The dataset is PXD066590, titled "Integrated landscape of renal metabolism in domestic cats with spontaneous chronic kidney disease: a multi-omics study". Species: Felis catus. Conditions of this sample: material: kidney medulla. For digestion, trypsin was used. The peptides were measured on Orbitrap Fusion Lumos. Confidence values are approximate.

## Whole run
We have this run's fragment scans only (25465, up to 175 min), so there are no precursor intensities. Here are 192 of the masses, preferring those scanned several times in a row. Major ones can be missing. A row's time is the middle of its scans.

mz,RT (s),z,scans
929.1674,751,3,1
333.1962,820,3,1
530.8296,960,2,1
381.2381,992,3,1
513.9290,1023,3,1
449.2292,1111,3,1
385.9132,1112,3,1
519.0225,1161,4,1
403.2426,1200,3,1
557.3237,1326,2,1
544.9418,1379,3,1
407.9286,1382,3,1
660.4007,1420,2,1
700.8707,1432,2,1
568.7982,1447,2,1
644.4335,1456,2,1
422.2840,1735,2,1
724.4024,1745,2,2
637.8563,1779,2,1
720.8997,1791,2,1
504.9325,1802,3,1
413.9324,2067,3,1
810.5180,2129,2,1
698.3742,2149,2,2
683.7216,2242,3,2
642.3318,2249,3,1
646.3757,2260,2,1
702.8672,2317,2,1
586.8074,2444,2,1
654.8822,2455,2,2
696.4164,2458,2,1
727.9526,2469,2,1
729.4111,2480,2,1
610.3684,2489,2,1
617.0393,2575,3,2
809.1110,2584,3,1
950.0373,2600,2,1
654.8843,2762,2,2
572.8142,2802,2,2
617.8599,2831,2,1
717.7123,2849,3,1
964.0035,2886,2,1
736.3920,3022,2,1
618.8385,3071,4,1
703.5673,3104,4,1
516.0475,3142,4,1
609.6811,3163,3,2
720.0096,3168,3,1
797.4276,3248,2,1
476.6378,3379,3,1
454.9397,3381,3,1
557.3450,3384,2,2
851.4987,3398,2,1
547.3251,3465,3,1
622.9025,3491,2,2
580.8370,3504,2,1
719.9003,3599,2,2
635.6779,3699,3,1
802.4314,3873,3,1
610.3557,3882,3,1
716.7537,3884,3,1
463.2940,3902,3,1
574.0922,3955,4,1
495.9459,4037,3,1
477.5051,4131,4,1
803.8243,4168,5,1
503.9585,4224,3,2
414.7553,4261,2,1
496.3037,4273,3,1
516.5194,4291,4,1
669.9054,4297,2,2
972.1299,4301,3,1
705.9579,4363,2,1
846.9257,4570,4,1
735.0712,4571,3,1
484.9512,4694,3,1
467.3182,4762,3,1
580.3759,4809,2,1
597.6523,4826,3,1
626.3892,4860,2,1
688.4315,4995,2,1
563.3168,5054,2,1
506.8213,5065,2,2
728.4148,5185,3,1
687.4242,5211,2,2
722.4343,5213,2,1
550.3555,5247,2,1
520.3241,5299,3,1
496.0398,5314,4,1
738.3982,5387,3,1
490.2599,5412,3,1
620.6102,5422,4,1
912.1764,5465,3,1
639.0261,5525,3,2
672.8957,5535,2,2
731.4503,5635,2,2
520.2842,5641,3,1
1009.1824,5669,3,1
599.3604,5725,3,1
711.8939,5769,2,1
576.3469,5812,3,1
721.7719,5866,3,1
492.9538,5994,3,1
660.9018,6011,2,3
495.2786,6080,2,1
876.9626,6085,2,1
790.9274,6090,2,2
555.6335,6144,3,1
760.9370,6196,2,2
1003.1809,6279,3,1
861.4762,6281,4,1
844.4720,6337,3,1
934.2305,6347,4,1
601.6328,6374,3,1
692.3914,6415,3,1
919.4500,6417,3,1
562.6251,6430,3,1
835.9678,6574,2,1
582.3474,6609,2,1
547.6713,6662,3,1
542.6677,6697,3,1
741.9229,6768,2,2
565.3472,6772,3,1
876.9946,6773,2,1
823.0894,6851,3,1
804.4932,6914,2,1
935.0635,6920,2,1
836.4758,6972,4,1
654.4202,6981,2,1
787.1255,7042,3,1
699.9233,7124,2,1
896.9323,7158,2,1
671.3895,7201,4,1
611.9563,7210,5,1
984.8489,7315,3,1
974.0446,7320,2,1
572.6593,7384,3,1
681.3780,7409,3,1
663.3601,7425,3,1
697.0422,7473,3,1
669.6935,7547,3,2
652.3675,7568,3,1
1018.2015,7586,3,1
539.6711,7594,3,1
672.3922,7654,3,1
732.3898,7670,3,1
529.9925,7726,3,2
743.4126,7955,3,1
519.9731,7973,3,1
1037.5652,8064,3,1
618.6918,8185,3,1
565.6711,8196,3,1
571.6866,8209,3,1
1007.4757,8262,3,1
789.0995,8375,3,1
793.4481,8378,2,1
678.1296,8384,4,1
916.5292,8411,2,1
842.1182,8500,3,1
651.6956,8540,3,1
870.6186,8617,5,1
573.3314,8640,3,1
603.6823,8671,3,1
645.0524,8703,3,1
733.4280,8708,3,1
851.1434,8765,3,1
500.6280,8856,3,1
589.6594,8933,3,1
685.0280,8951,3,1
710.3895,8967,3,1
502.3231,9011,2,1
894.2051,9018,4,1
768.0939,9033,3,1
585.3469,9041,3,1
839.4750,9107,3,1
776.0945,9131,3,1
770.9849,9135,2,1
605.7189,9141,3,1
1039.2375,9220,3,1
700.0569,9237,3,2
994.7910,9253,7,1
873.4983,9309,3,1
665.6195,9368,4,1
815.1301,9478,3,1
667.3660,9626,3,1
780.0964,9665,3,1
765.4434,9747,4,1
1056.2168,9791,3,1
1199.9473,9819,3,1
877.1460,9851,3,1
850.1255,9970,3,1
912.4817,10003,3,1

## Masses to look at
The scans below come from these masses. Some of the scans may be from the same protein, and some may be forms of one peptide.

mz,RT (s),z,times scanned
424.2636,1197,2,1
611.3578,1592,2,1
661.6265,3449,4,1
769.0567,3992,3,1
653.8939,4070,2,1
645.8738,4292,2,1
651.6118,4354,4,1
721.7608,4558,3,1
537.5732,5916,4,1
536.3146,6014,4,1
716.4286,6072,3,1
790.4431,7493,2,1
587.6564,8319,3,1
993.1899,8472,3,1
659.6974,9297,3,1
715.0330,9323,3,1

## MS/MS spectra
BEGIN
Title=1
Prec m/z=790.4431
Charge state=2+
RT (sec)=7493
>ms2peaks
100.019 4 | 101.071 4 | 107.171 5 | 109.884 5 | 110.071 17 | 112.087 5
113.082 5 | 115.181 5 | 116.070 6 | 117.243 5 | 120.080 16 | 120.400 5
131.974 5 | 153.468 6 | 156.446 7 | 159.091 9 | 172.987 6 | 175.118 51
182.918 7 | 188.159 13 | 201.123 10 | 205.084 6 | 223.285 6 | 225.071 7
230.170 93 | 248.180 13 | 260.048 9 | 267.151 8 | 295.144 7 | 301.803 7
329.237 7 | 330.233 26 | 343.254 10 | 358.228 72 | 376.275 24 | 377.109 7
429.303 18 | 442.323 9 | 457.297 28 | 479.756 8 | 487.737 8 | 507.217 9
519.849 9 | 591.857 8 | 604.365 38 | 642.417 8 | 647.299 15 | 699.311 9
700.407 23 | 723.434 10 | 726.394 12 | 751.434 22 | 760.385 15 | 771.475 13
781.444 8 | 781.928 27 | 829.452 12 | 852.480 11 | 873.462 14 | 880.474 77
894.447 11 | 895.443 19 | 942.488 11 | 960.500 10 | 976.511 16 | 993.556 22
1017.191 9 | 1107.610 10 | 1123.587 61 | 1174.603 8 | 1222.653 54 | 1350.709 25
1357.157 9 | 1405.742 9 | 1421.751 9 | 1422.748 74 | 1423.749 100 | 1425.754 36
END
Possible sequences:
1. [+229.1629]-QVFFELNGQLR (99%)
Source protein: pyruvate carboxylase (PC, A0ABI8ASF2)
Interpreted peaks:
101.071  imm Q
112.087  imm R-NH3
120.080  imm F
175.118  y1+
230.170  whole tag
295.144  internal FF
330.233  a1+
358.228  b1+
429.303  a2+
457.297  b2+
479.756  y8-H2O++
604.365  b3+
700.407  y6+
723.434  a4+
751.434  b4+
781.444  parent-H2O++
781.928  parent-NH3++
829.452  y7+
852.480  a5+
880.474  b5+
976.511  y8+
993.556  b6+
1107.610  b7+
1123.587  y9+
1222.653  y10+

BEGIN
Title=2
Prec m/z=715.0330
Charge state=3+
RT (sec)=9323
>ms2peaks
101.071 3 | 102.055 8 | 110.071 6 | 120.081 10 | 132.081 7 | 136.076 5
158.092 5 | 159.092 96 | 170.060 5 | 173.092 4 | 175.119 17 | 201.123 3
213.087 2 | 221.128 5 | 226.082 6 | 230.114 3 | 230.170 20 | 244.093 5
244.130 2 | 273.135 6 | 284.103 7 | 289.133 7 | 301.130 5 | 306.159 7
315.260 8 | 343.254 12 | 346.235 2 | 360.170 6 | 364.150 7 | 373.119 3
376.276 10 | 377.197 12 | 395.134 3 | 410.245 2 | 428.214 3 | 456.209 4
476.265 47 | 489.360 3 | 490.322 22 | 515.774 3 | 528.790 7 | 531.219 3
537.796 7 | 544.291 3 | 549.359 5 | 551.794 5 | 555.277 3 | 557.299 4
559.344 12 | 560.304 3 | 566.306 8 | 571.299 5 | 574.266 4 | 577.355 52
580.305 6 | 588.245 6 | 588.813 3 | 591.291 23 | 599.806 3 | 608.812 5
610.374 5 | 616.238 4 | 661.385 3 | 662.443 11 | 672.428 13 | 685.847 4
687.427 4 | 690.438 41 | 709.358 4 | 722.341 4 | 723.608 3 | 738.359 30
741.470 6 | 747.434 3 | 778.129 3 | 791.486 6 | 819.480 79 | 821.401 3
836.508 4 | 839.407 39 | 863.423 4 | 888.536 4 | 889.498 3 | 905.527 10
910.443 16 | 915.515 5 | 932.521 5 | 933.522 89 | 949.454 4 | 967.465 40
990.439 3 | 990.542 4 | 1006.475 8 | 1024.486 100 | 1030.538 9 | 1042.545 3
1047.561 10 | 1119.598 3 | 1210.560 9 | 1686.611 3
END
Possible sequences:
1. [+229.1629]-LFSIENWGGATFDVAMR (99%)
Source protein: pyruvate carboxylase (PC, A0ABI8ASF2)
Interpreted peaks:
102.055  imm E
120.081  imm F
158.092  y1-NH3+
159.092  imm W
173.092  internal AT
175.119  y1+
201.123  internal SI
226.082  internal EN-H2O
230.114  internal GAT
230.170  whole tag
244.093  internal EN
273.135  internal NW-CO
289.133  y2-NH3+
301.130  internal NW
306.159  y2+
315.260  a1+
343.254  b1+
360.170  y3-NH3+
364.150  internal TFD
377.197  y3+
476.265  y4+
490.322  b2+
549.359  a3+
559.344  b3-H2O+
574.266  y5-NH3+
577.355  b3+
591.291  y5+
662.443  a4+
672.428  b4-H2O+
690.438  b4+
709.358  parent-NH3+++
738.359  y6+
791.486  a5+
819.480  b5+
821.401  y7-H2O+
839.407  y7+
905.527  a6+
910.443  y8+
915.515  b6-H2O+
933.522  b6+
949.454  y9-H2O+
967.465  y9+
1006.475  y10-H2O+
1024.486  y10+
1119.598  b7+
1210.560  y11+

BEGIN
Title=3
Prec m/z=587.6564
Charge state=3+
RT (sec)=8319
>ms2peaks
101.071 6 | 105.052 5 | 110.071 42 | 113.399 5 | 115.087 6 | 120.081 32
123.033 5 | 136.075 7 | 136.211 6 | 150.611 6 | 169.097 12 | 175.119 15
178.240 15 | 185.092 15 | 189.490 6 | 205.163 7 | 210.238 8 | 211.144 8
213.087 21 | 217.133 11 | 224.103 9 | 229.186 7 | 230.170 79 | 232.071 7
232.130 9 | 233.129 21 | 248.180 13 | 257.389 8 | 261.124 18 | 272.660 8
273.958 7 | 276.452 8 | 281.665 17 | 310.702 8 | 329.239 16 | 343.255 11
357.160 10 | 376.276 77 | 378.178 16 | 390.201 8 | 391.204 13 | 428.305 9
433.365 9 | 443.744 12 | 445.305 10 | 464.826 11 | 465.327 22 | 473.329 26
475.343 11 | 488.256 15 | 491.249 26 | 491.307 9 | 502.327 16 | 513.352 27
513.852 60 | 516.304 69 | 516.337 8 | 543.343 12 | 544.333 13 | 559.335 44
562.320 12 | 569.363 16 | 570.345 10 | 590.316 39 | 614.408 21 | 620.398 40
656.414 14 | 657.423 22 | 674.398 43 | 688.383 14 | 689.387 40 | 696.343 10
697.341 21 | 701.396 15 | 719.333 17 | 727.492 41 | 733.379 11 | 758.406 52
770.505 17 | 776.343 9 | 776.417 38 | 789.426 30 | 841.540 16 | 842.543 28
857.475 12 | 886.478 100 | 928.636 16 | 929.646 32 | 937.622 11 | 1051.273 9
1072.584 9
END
Possible sequences:
1. [+229.1629]-C[+57.0215]TVVSVPDSLLWR (99%)
Source protein: BTB domain-containing protein (KCTD12, A0ABI7WJX0)
Interpreted peaks:
175.119  y1+
230.170  whole tag
390.201  b1+
443.744  y7++
491.249  b2+
562.320  a3+
570.345  y4-NH3+
590.316  b3+
674.398  y5+
689.387  b4+
758.406  b5-H2O+
776.417  b5+
789.426  y6+
857.475  b6-H2O+
886.478  y7+
1072.584  y9+

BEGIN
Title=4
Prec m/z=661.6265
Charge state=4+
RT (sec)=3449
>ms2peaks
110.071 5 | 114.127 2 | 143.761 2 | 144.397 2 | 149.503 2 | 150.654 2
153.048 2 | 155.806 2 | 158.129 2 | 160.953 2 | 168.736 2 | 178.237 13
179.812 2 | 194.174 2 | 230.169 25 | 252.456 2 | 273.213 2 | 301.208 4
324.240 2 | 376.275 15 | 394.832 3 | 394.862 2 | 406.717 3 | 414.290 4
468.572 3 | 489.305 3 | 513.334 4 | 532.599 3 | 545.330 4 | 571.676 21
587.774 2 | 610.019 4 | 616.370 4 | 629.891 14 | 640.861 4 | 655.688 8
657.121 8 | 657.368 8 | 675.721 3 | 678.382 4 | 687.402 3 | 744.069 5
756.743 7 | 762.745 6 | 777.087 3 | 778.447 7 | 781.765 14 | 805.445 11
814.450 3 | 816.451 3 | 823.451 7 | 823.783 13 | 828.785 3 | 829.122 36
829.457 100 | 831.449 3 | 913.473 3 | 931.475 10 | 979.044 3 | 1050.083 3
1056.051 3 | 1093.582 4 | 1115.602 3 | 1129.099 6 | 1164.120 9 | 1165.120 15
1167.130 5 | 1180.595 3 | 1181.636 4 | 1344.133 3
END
Possible sequences:
1. [+229.1629]-ALMAAEDK[+229.1629]YSQK[+229.1629]EDK[+229.1629] (99%)
Source protein: Tropomyosin 1 (TPM1, A0ABI7YX75)
Interpreted peaks:
230.169  whole tag
273.213  a1+
301.208  b1+
376.275  y1+
414.290  b2+
489.305  y4++
545.330  b3+
571.676  y8+++
610.019  y9+++
616.370  b4+
657.121  parent-H2O++++
657.368  parent-NH3++++
678.382  y7++
687.402  b5+
744.069  y13+++
756.743  b14+++
781.765  y14+++
816.451  b6+
913.473  b7-H2O+
931.475  b7+
979.044  y10++
1050.083  y12++
1115.602  y13++

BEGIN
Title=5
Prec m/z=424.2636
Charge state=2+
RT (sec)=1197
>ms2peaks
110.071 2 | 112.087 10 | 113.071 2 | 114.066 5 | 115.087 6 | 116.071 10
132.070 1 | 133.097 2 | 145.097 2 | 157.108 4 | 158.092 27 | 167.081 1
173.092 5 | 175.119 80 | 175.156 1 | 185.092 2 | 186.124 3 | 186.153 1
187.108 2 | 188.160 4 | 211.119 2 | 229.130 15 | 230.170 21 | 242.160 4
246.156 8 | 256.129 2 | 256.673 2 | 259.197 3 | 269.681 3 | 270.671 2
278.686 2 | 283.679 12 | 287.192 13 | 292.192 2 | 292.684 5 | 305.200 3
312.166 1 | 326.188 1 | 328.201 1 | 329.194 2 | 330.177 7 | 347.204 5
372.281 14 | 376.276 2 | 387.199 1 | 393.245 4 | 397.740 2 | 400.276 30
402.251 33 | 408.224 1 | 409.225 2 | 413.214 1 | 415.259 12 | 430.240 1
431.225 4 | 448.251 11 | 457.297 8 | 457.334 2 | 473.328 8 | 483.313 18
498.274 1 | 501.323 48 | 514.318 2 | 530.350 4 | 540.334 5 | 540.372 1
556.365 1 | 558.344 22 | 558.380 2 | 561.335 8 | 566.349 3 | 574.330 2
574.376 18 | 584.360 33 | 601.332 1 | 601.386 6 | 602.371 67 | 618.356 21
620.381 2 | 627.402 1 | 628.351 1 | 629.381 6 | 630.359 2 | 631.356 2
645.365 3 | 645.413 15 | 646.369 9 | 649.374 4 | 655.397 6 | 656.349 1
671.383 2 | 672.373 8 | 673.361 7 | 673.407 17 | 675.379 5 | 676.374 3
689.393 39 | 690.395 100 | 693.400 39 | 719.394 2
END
Possible sequences: unassigned

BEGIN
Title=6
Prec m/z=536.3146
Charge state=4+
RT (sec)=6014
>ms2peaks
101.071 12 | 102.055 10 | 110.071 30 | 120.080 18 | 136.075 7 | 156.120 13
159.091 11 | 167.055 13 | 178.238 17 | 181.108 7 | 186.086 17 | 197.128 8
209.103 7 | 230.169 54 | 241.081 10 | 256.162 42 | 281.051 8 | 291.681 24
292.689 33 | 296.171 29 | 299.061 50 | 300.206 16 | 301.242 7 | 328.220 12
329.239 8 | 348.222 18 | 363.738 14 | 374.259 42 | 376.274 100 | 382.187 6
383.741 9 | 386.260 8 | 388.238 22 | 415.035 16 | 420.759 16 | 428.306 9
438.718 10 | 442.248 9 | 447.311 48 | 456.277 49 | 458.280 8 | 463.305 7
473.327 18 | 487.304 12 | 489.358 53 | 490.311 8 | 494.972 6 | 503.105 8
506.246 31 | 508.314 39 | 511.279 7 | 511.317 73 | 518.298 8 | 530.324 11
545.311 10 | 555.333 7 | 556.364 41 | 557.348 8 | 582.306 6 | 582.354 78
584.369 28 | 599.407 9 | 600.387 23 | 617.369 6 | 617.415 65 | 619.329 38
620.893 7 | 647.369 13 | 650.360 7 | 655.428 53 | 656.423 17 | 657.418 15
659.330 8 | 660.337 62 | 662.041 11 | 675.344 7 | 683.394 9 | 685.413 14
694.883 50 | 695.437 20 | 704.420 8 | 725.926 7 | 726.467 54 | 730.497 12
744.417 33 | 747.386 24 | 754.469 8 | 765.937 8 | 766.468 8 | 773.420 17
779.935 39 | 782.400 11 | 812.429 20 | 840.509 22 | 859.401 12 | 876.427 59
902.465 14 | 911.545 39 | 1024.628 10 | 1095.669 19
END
Possible sequences:
1. [+229.1629]-SIDDLEEK[+229.1629]VAHAK[+229.1629] (99%)
Source protein: Tropomyosin 1 (TPM1, A0ABI7YX75)
Interpreted peaks:
102.055  imm E
110.071  imm H
230.169  whole tag
292.689  y3++
376.274  y1+
447.311  y2+
494.972  y9+++
545.311  b3+
556.364  y6++
584.369  y3+
620.893  y7++
660.337  b4+
685.413  y8++
694.883  b8++
744.417  b9++
754.469  y5+
773.420  b5+
779.935  b10++
902.465  b6+
Apparently also in the isolation window: [+229.1629]-M[+15.9949]EIQEIQLK[+229.1629]/3 at m/z 535.98, with y2+ 489.358, b2+ 506.246, y3+ 617.415, b3+ 619.329, y4+ 730.497, b4+ 747.386, b5+ 876.427

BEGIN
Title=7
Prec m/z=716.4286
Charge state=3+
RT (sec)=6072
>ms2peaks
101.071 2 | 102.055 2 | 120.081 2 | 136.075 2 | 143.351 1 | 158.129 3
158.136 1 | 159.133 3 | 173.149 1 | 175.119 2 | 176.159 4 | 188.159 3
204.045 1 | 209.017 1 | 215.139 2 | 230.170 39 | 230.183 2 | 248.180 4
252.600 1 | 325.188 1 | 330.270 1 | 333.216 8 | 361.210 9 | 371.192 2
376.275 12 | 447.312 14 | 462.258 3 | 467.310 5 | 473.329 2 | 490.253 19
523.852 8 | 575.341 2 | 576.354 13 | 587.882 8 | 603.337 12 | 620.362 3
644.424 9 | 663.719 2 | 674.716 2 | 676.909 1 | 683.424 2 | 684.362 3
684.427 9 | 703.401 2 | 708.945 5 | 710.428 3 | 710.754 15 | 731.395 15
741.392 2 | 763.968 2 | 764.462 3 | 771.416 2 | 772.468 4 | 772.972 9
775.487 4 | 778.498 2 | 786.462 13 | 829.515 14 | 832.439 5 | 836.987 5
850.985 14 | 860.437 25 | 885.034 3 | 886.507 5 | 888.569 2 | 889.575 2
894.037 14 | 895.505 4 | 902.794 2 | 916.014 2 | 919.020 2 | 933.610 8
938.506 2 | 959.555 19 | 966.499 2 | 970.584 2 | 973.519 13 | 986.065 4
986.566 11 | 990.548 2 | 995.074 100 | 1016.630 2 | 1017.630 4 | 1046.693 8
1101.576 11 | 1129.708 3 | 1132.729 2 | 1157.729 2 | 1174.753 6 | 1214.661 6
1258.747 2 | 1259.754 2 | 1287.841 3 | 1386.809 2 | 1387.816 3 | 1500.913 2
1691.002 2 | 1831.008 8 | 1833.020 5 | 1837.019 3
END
Possible sequences:
1. [+229.1629]-MEIQEIQLK[+229.1629]EAK[+229.1629] (50%)
2. [+229.1629]-MELQEIQLK[+229.1629]EAK[+229.1629] (50%)
I/L variants: identical fragment masses.
Source protein: Tropomyosin 1 (TPM1, A0ABI7YX75)
Interpreted peaks under the best match:
101.071  imm Q
102.055  imm E
230.170  whole tag
333.216  a1+
361.210  b1+
371.192  internal EIQ
376.275  y1+
447.312  y2+
462.258  a2+
467.310  y4++
490.253  b2+
523.852  y5++
575.341  a3+
576.354  y3+
587.882  y6++
603.337  b3+
644.424  y7++
703.401  a4+
708.945  y8++
710.428  parent-H2O+++
710.754  parent-NH3+++
731.395  b4+
763.968  y9-H2O++
764.462  y9-NH3++
772.972  y9++
786.462  b9++
829.515  y10++
832.439  a5+
850.985  b10++
860.437  b5+
885.034  y11-H2O++
886.507  b11++
894.037  y11++
933.610  y4+
973.519  b6+
1046.693  y5+
1101.576  b7+
1157.729  y6-NH3+
1174.753  y6+
1214.661  b8+
1287.841  y7+

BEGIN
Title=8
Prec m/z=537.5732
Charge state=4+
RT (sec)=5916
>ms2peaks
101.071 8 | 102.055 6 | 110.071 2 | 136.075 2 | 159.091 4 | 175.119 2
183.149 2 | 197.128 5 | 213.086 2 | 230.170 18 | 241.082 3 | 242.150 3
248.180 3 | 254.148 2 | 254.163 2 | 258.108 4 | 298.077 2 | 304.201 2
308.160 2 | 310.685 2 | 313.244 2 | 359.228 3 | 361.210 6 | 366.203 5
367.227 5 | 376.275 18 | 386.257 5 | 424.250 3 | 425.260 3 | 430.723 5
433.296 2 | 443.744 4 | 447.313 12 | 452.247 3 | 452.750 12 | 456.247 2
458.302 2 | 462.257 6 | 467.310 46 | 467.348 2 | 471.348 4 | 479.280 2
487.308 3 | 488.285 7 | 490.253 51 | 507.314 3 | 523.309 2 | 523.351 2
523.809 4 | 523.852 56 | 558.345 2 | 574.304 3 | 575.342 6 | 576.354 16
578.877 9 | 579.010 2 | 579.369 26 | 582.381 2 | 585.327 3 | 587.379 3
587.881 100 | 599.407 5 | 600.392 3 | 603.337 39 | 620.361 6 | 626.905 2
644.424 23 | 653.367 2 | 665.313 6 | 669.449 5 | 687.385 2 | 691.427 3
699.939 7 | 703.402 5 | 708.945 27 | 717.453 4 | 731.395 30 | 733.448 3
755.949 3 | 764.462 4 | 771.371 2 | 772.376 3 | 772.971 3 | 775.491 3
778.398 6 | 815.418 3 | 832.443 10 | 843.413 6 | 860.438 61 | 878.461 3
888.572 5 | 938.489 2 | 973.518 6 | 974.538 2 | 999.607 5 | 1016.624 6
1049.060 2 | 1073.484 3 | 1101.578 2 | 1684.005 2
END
Possible sequences:
1. [+229.1629]-MEIQEIQLK[+229.1629]EAK[+229.1629] (50%)
2. [+229.1629]-MELQEIQLK[+229.1629]EAK[+229.1629] (50%)
I/L variants: identical fragment masses.
Source protein: Tropomyosin 1 (TPM1, A0ABI7YX75)
Interpreted peaks under the best match:
101.071  imm Q
102.055  imm E
230.170  whole tag
242.150  internal IQ
258.108  internal QE
361.210  b1+
376.275  y1+
447.313  y2+
458.302  y4-H2O++
462.257  a2+
467.310  y4++
471.348  internal LK[+229.1629]
487.308  internal K[+229.1629]E
490.253  b2+
523.852  y5++
558.345  y3-H2O+
575.342  a3+
576.354  y3+
578.877  y6-H2O++
579.369  y6-NH3++
582.381  internal LK[+229.1629]E-H2O
585.327  b3-H2O+
587.881  y6++
599.407  internal QLK[+229.1629]
600.392  internal LK[+229.1629]E
603.337  b3+
644.424  y7++
699.939  y8-H2O++
703.402  a4+
708.945  y8++
731.395  b4+
764.462  y9-NH3++
772.971  y9++
832.443  a5+
843.413  b5-NH3+
860.438  b5+
973.518  b6+
1101.578  b7+

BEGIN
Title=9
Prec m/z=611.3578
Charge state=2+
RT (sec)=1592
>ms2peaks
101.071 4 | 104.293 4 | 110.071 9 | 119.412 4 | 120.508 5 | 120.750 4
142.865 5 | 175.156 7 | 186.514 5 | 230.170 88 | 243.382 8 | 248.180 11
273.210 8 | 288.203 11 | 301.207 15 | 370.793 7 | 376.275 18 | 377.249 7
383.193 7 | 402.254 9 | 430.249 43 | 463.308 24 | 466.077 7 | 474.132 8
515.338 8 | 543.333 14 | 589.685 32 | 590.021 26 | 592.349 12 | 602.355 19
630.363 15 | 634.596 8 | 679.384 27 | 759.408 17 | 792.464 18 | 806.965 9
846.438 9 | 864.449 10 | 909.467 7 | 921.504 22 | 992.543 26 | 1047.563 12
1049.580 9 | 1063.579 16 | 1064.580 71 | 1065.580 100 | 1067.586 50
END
Possible sequences:
1. [+229.1629]-AELSESK[+229.1629] (99%)
Source protein: a variant or close relative of Tropomyosin 1 (TPM1, A0ABI7YX75)
Interpreted peaks:
230.170  whole tag
273.210  a1+
301.207  b1+
376.275  y1+
402.254  a2+
430.249  b2+
463.308  y2+
515.338  a3+
543.333  b3+
592.349  y3+
602.355  parent-H2O++
630.363  b4+
679.384  y4+
759.408  b5+
792.464  y5+
846.438  b6+
921.504  y6+

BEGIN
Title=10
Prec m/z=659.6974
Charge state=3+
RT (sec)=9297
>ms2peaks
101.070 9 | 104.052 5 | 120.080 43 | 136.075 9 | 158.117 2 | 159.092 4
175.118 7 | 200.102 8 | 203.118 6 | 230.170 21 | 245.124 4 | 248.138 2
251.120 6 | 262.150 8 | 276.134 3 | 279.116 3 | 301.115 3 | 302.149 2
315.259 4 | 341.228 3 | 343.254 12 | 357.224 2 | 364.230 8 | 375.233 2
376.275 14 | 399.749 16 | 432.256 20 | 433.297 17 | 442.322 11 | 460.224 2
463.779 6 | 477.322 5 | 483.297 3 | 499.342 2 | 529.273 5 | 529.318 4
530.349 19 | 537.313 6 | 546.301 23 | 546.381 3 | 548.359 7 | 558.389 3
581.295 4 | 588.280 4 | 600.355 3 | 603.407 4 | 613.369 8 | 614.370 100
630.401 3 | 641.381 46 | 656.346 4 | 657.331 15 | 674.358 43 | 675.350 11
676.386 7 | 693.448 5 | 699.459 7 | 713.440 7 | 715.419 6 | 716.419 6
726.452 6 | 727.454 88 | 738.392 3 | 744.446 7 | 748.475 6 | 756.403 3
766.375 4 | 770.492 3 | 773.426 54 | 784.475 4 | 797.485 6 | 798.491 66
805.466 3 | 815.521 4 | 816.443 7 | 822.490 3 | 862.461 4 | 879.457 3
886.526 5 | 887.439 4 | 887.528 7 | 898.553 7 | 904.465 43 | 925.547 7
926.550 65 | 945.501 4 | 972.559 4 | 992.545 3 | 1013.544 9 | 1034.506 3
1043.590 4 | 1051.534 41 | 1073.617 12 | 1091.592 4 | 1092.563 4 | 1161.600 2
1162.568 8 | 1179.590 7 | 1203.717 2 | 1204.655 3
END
Possible sequences:
1. [+229.1629]-IVGDLAQFMVQNGLSR (99%)
Source protein: pyruvate carboxylase (PC, A0ABI8ASF2)
Interpreted peaks:
101.070  imm Q
104.052  imm M
120.080  imm F
175.118  y1+
200.102  internal AQ
230.170  whole tag
245.124  y2-NH3+
248.138  internal QF-CO
251.120  internal FM-CO
262.150  y2+
276.134  internal QF
279.116  internal FM
315.259  a1+
343.254  b1+
357.224  y3-H2O+
375.233  y3+
432.256  y4+
442.322  b2+
499.342  b3+
529.273  y5-NH3+
546.301  y5+
581.295  y10-H2O++
614.370  b4+
656.346  y6-H2O+
657.331  y6-NH3+
674.358  y6+
699.459  a5+
727.454  b5+
756.403  y7-NH3+
770.492  a6+
773.426  y7+
798.491  b6+
887.439  y8-NH3+
898.553  a7+
904.465  y8+
926.550  b7+
1034.506  y9-NH3+
1051.534  y9+
1073.617  b8+
1162.568  y10-NH3+
1179.590  y10+
1204.655  b9+

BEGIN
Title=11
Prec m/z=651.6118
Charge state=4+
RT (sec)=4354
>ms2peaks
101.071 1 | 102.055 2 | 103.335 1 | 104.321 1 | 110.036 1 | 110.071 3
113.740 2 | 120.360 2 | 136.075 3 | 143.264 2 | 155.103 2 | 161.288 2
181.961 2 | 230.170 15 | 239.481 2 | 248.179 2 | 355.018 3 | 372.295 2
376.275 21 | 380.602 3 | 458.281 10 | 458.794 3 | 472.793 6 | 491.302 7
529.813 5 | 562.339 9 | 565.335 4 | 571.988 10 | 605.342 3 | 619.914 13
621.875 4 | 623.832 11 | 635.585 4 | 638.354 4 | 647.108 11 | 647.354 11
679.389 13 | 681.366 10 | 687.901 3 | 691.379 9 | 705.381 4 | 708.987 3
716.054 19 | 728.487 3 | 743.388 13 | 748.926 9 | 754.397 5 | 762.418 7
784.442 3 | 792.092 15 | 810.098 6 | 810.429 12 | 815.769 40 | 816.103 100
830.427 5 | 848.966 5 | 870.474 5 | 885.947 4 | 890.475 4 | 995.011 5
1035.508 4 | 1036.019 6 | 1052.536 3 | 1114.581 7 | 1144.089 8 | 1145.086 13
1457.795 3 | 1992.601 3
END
Possible sequences:
1. [+229.1629]-LDK[+229.1629]ENALDRAEQAEADK[+229.1629] (50%)
2. [+229.1629]-LDK[+229.1629]ENAIDRAEQAEADK[+229.1629] (50%)
I/L variants: identical fragment masses.
Source protein: Tropomyosin 1 (TPM1, A0ABI7YX75)
Interpreted peaks under the best match:
101.071  imm Q
102.055  imm E
230.170  whole tag
376.275  y1+
458.281  b2+
472.793  b4++
491.302  y2+
529.813  b5++
562.339  y3+
565.335  b6++
571.988  b11+++
621.875  b7++
623.832  y9++
638.354  b13+++
647.108  parent-H2O++++
647.354  parent-NH3++++
679.389  b8++
681.366  b14+++
691.379  y4+
716.054  y15+++
743.388  b16+++
748.926  b9-NH3++
754.397  y16+++
762.418  y5+
784.442  b10-NH3++
830.427  y13++
848.966  b11-NH3++
885.947  y14-H2O++
890.475  y6+
1114.581  b16++

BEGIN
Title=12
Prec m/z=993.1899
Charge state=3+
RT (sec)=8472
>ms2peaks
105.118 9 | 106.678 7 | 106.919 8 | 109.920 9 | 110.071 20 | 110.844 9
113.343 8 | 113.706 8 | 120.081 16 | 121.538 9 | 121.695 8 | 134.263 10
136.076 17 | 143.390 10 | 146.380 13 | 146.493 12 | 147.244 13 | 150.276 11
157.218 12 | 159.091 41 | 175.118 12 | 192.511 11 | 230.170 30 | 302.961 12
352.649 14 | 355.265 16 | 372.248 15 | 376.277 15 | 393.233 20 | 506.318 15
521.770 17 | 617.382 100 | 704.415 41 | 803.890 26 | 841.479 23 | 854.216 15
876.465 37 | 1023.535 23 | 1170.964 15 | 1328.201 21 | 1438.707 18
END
Possible sequences:
1. [+229.1629]-YIGPTDFQEGTWIGVELHSPSGK[+229.1629] as its M+1 isotope (90%)
Source protein: Kinesin family member 13B (KIF13B, A0ABI7YWQ4)
Interpreted peaks:
110.071  imm H
120.081  imm F
136.076  imm Y
159.091  imm W
230.170  whole tag
376.277  y1+
393.233  b1+
506.318  b2+
617.382  y4+
704.415  y5+
841.479  y6+
876.465  b6+
1023.535  b7+
1438.707  b11+

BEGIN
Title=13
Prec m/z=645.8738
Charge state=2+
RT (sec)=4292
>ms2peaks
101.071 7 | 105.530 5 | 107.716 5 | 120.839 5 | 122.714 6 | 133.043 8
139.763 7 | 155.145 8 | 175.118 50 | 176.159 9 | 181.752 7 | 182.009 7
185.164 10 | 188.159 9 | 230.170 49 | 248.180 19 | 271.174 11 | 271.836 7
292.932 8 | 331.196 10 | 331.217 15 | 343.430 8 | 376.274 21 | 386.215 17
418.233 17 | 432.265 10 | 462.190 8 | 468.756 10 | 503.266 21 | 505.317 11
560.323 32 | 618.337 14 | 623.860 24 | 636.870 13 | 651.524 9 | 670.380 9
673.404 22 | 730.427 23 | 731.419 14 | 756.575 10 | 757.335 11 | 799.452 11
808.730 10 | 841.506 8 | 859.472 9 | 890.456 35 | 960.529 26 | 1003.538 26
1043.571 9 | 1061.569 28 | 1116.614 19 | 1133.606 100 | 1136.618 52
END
Possible sequences:
1. [+229.1629]-TTQIGC[+57.0215]LLR (99%)
Source protein: AP-2 complex subunit alpha (AP2A2, A0ABI7W592)
Interpreted peaks:
101.071  imm Q
133.043  imm C(cam)
175.118  y1+
230.170  whole tag
271.174  y2-NH3+
331.217  b1+
432.265  b2+
560.323  b3+
618.337  y5+
636.870  parent-H2O++
673.404  b4+
730.427  b5+
731.419  y6+
859.472  y7+
890.456  b6+
960.529  y8+
1003.538  b7+
1116.614  b8+

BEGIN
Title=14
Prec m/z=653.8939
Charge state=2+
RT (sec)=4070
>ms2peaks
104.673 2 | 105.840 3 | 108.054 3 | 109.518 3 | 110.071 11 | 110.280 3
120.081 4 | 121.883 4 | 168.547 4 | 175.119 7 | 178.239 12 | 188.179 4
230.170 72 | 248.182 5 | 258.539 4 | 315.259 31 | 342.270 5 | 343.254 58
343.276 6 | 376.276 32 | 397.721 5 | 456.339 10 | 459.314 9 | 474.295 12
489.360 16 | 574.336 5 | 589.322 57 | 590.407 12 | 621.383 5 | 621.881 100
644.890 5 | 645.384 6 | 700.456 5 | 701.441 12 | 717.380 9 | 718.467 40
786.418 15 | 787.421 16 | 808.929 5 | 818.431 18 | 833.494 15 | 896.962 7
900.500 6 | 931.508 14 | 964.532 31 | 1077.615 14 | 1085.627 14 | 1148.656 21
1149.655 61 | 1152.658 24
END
Possible sequences:
1. [+229.1629]-IMDQTLK[+229.1629] (99%)
Source protein: Tropomyosin 1 (TPM1, A0ABI7YX75)
Interpreted peaks:
230.170  whole tag
315.259  a1+
343.254  b1+
376.276  y1+
474.295  b2+
489.360  y2+
589.322  b3+
590.407  y3+
644.890  parent-H2O++
645.384  parent-NH3++
700.456  y4-H2O+
701.441  y4-NH3+
717.380  b4+
718.467  y4+
818.431  b5+
833.494  y5+
931.508  b6+
964.532  y6+

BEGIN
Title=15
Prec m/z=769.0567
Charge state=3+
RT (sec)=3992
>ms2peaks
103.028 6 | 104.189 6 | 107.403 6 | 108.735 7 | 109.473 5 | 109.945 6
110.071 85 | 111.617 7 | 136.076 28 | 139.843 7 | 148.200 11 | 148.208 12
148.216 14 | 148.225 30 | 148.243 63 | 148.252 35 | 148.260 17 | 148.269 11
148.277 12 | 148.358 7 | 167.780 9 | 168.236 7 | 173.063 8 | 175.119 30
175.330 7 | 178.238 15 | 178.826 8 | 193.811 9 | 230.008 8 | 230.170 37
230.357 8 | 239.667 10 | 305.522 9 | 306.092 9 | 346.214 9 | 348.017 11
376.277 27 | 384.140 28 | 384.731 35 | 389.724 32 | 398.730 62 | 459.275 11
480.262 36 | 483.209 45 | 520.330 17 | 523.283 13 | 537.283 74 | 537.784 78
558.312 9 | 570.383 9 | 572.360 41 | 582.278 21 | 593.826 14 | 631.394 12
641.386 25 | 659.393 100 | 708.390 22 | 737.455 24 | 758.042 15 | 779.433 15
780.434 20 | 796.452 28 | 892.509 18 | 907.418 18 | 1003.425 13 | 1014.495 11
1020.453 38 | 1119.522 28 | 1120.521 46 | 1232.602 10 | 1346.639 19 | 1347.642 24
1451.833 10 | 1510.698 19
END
Possible sequences:
1. [+229.1629]-GATLSHYNIVNNSNMIGDR (99%)
Source protein: Medium-chain acyl-CoA ligase ACSF2, mitochondrial (ACSF2, A0ABI8ADC0)
Interpreted peaks:
110.071  imm H
136.076  imm Y
175.119  y1+
230.170  whole tag
389.724  b6-H2O++
398.730  b6++
459.275  b3+
480.262  b7++
537.283  b8++
537.784  b8++ iso1
572.360  b4+
593.826  b9++
631.394  a5+
641.386  b5-H2O+
659.393  b5+
796.452  b6+
1003.425  y9-NH3+
1020.453  y9+
1119.522  y10+
1232.602  y11+
1346.639  y12+
1347.642  y12+ iso1

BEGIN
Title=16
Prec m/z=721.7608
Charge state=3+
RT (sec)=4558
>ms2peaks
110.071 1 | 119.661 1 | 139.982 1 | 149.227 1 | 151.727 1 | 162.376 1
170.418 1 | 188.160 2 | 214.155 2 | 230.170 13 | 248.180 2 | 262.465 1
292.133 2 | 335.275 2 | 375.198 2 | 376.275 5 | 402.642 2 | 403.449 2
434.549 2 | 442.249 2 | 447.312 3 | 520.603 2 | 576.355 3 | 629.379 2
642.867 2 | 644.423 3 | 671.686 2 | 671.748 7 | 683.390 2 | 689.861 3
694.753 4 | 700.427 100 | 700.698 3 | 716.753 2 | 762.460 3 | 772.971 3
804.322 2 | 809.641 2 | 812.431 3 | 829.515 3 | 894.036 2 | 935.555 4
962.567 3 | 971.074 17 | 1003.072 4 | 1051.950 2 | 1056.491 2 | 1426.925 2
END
Possible sequences:
1. [+229.1629]-M[+15.9949]EIQEIQLK[+229.1629]EAK[+229.1629] (50%)
2. [+229.1629]-M[+15.9949]ELQEIQLK[+229.1629]EAK[+229.1629] (50%)
I/L variants: identical fragment masses.
Source protein: Tropomyosin 1 (TPM1, A0ABI7YX75)
Interpreted peaks under the best match:
230.170  whole tag
376.275  y1+
442.249  b2-CH4SO+
447.312  y2+
576.355  y3+
644.423  y7++
683.390  b4-CH4SO+
700.427  y8-NH3++
772.971  y9++
812.431  b5-CH4SO+
829.515  y10++
894.036  y11++

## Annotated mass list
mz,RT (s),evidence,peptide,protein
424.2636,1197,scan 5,no label,-
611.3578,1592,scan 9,[+229.1629]-AELSESK[+229.1629],a variant or close relative of TPM1
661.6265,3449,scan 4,[+229.1629]-ALMAAEDK[+229.1629]YSQK[+229.1629]EDK[+229.1629],TPM1
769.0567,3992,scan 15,[+229.1629]-GATLSHYNIVNNSNMIGDR,ACSF2
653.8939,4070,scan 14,[+229.1629]-IMDQTLK[+229.1629],TPM1
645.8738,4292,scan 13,[+229.1629]-TTQIGC[+57.0215]LLR,AP2A2
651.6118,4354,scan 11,[+229.1629]-LDK[+229.1629]ENALDRAEQAEADK[+229.1629] (I or L uncertain),TPM1
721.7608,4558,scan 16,[+229.1629]-M[+15.9949]EIQEIQLK[+229.1629]EAK[+229.1629] (I or L uncertain),TPM1
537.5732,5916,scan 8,[+229.1629]-MEIQEIQLK[+229.1629]EAK[+229.1629] (I or L uncertain),TPM1
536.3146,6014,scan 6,[+229.1629]-SIDDLEEK[+229.1629]VAHAK[+229.1629],TPM1
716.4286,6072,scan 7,[+229.1629]-MEIQEIQLK[+229.1629]EAK[+229.1629] (I or L uncertain),TPM1
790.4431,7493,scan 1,[+229.1629]-QVFFELNGQLR,pyruvate carboxylase (A0ABI8ASF2)
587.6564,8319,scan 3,[+229.1629]-C[+57.0215]TVVSVPDSLLWR,KCTD12
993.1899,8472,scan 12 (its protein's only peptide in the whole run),[+229.1629]-YIGPTDFQEGTWIGVELHSPSGK[+229.1629] as its M+1 isotope,KIF13B (rests on one peptide)
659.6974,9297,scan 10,[+229.1629]-IVGDLAQFMVQNGLSR,pyruvate carboxylase (A0ABI8ASF2)
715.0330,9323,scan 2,[+229.1629]-LFSIENWGGATFDVAMR,pyruvate carboxylase (A0ABI8ASF2)

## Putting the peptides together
- Scans 1, 2 and 10: 3 peptides of pyruvate carboxylase (PC, A0ABI8ASF2). These scans cover residues 666-682, 978-993 and 1140-1150 of its 1243 residues.
- Scans 4, 6, 7, 8, 9, 11, 14 and 16: 6 peptides of Tropomyosin 1 (TPM1, A0ABI7YX75) or of its close relatives.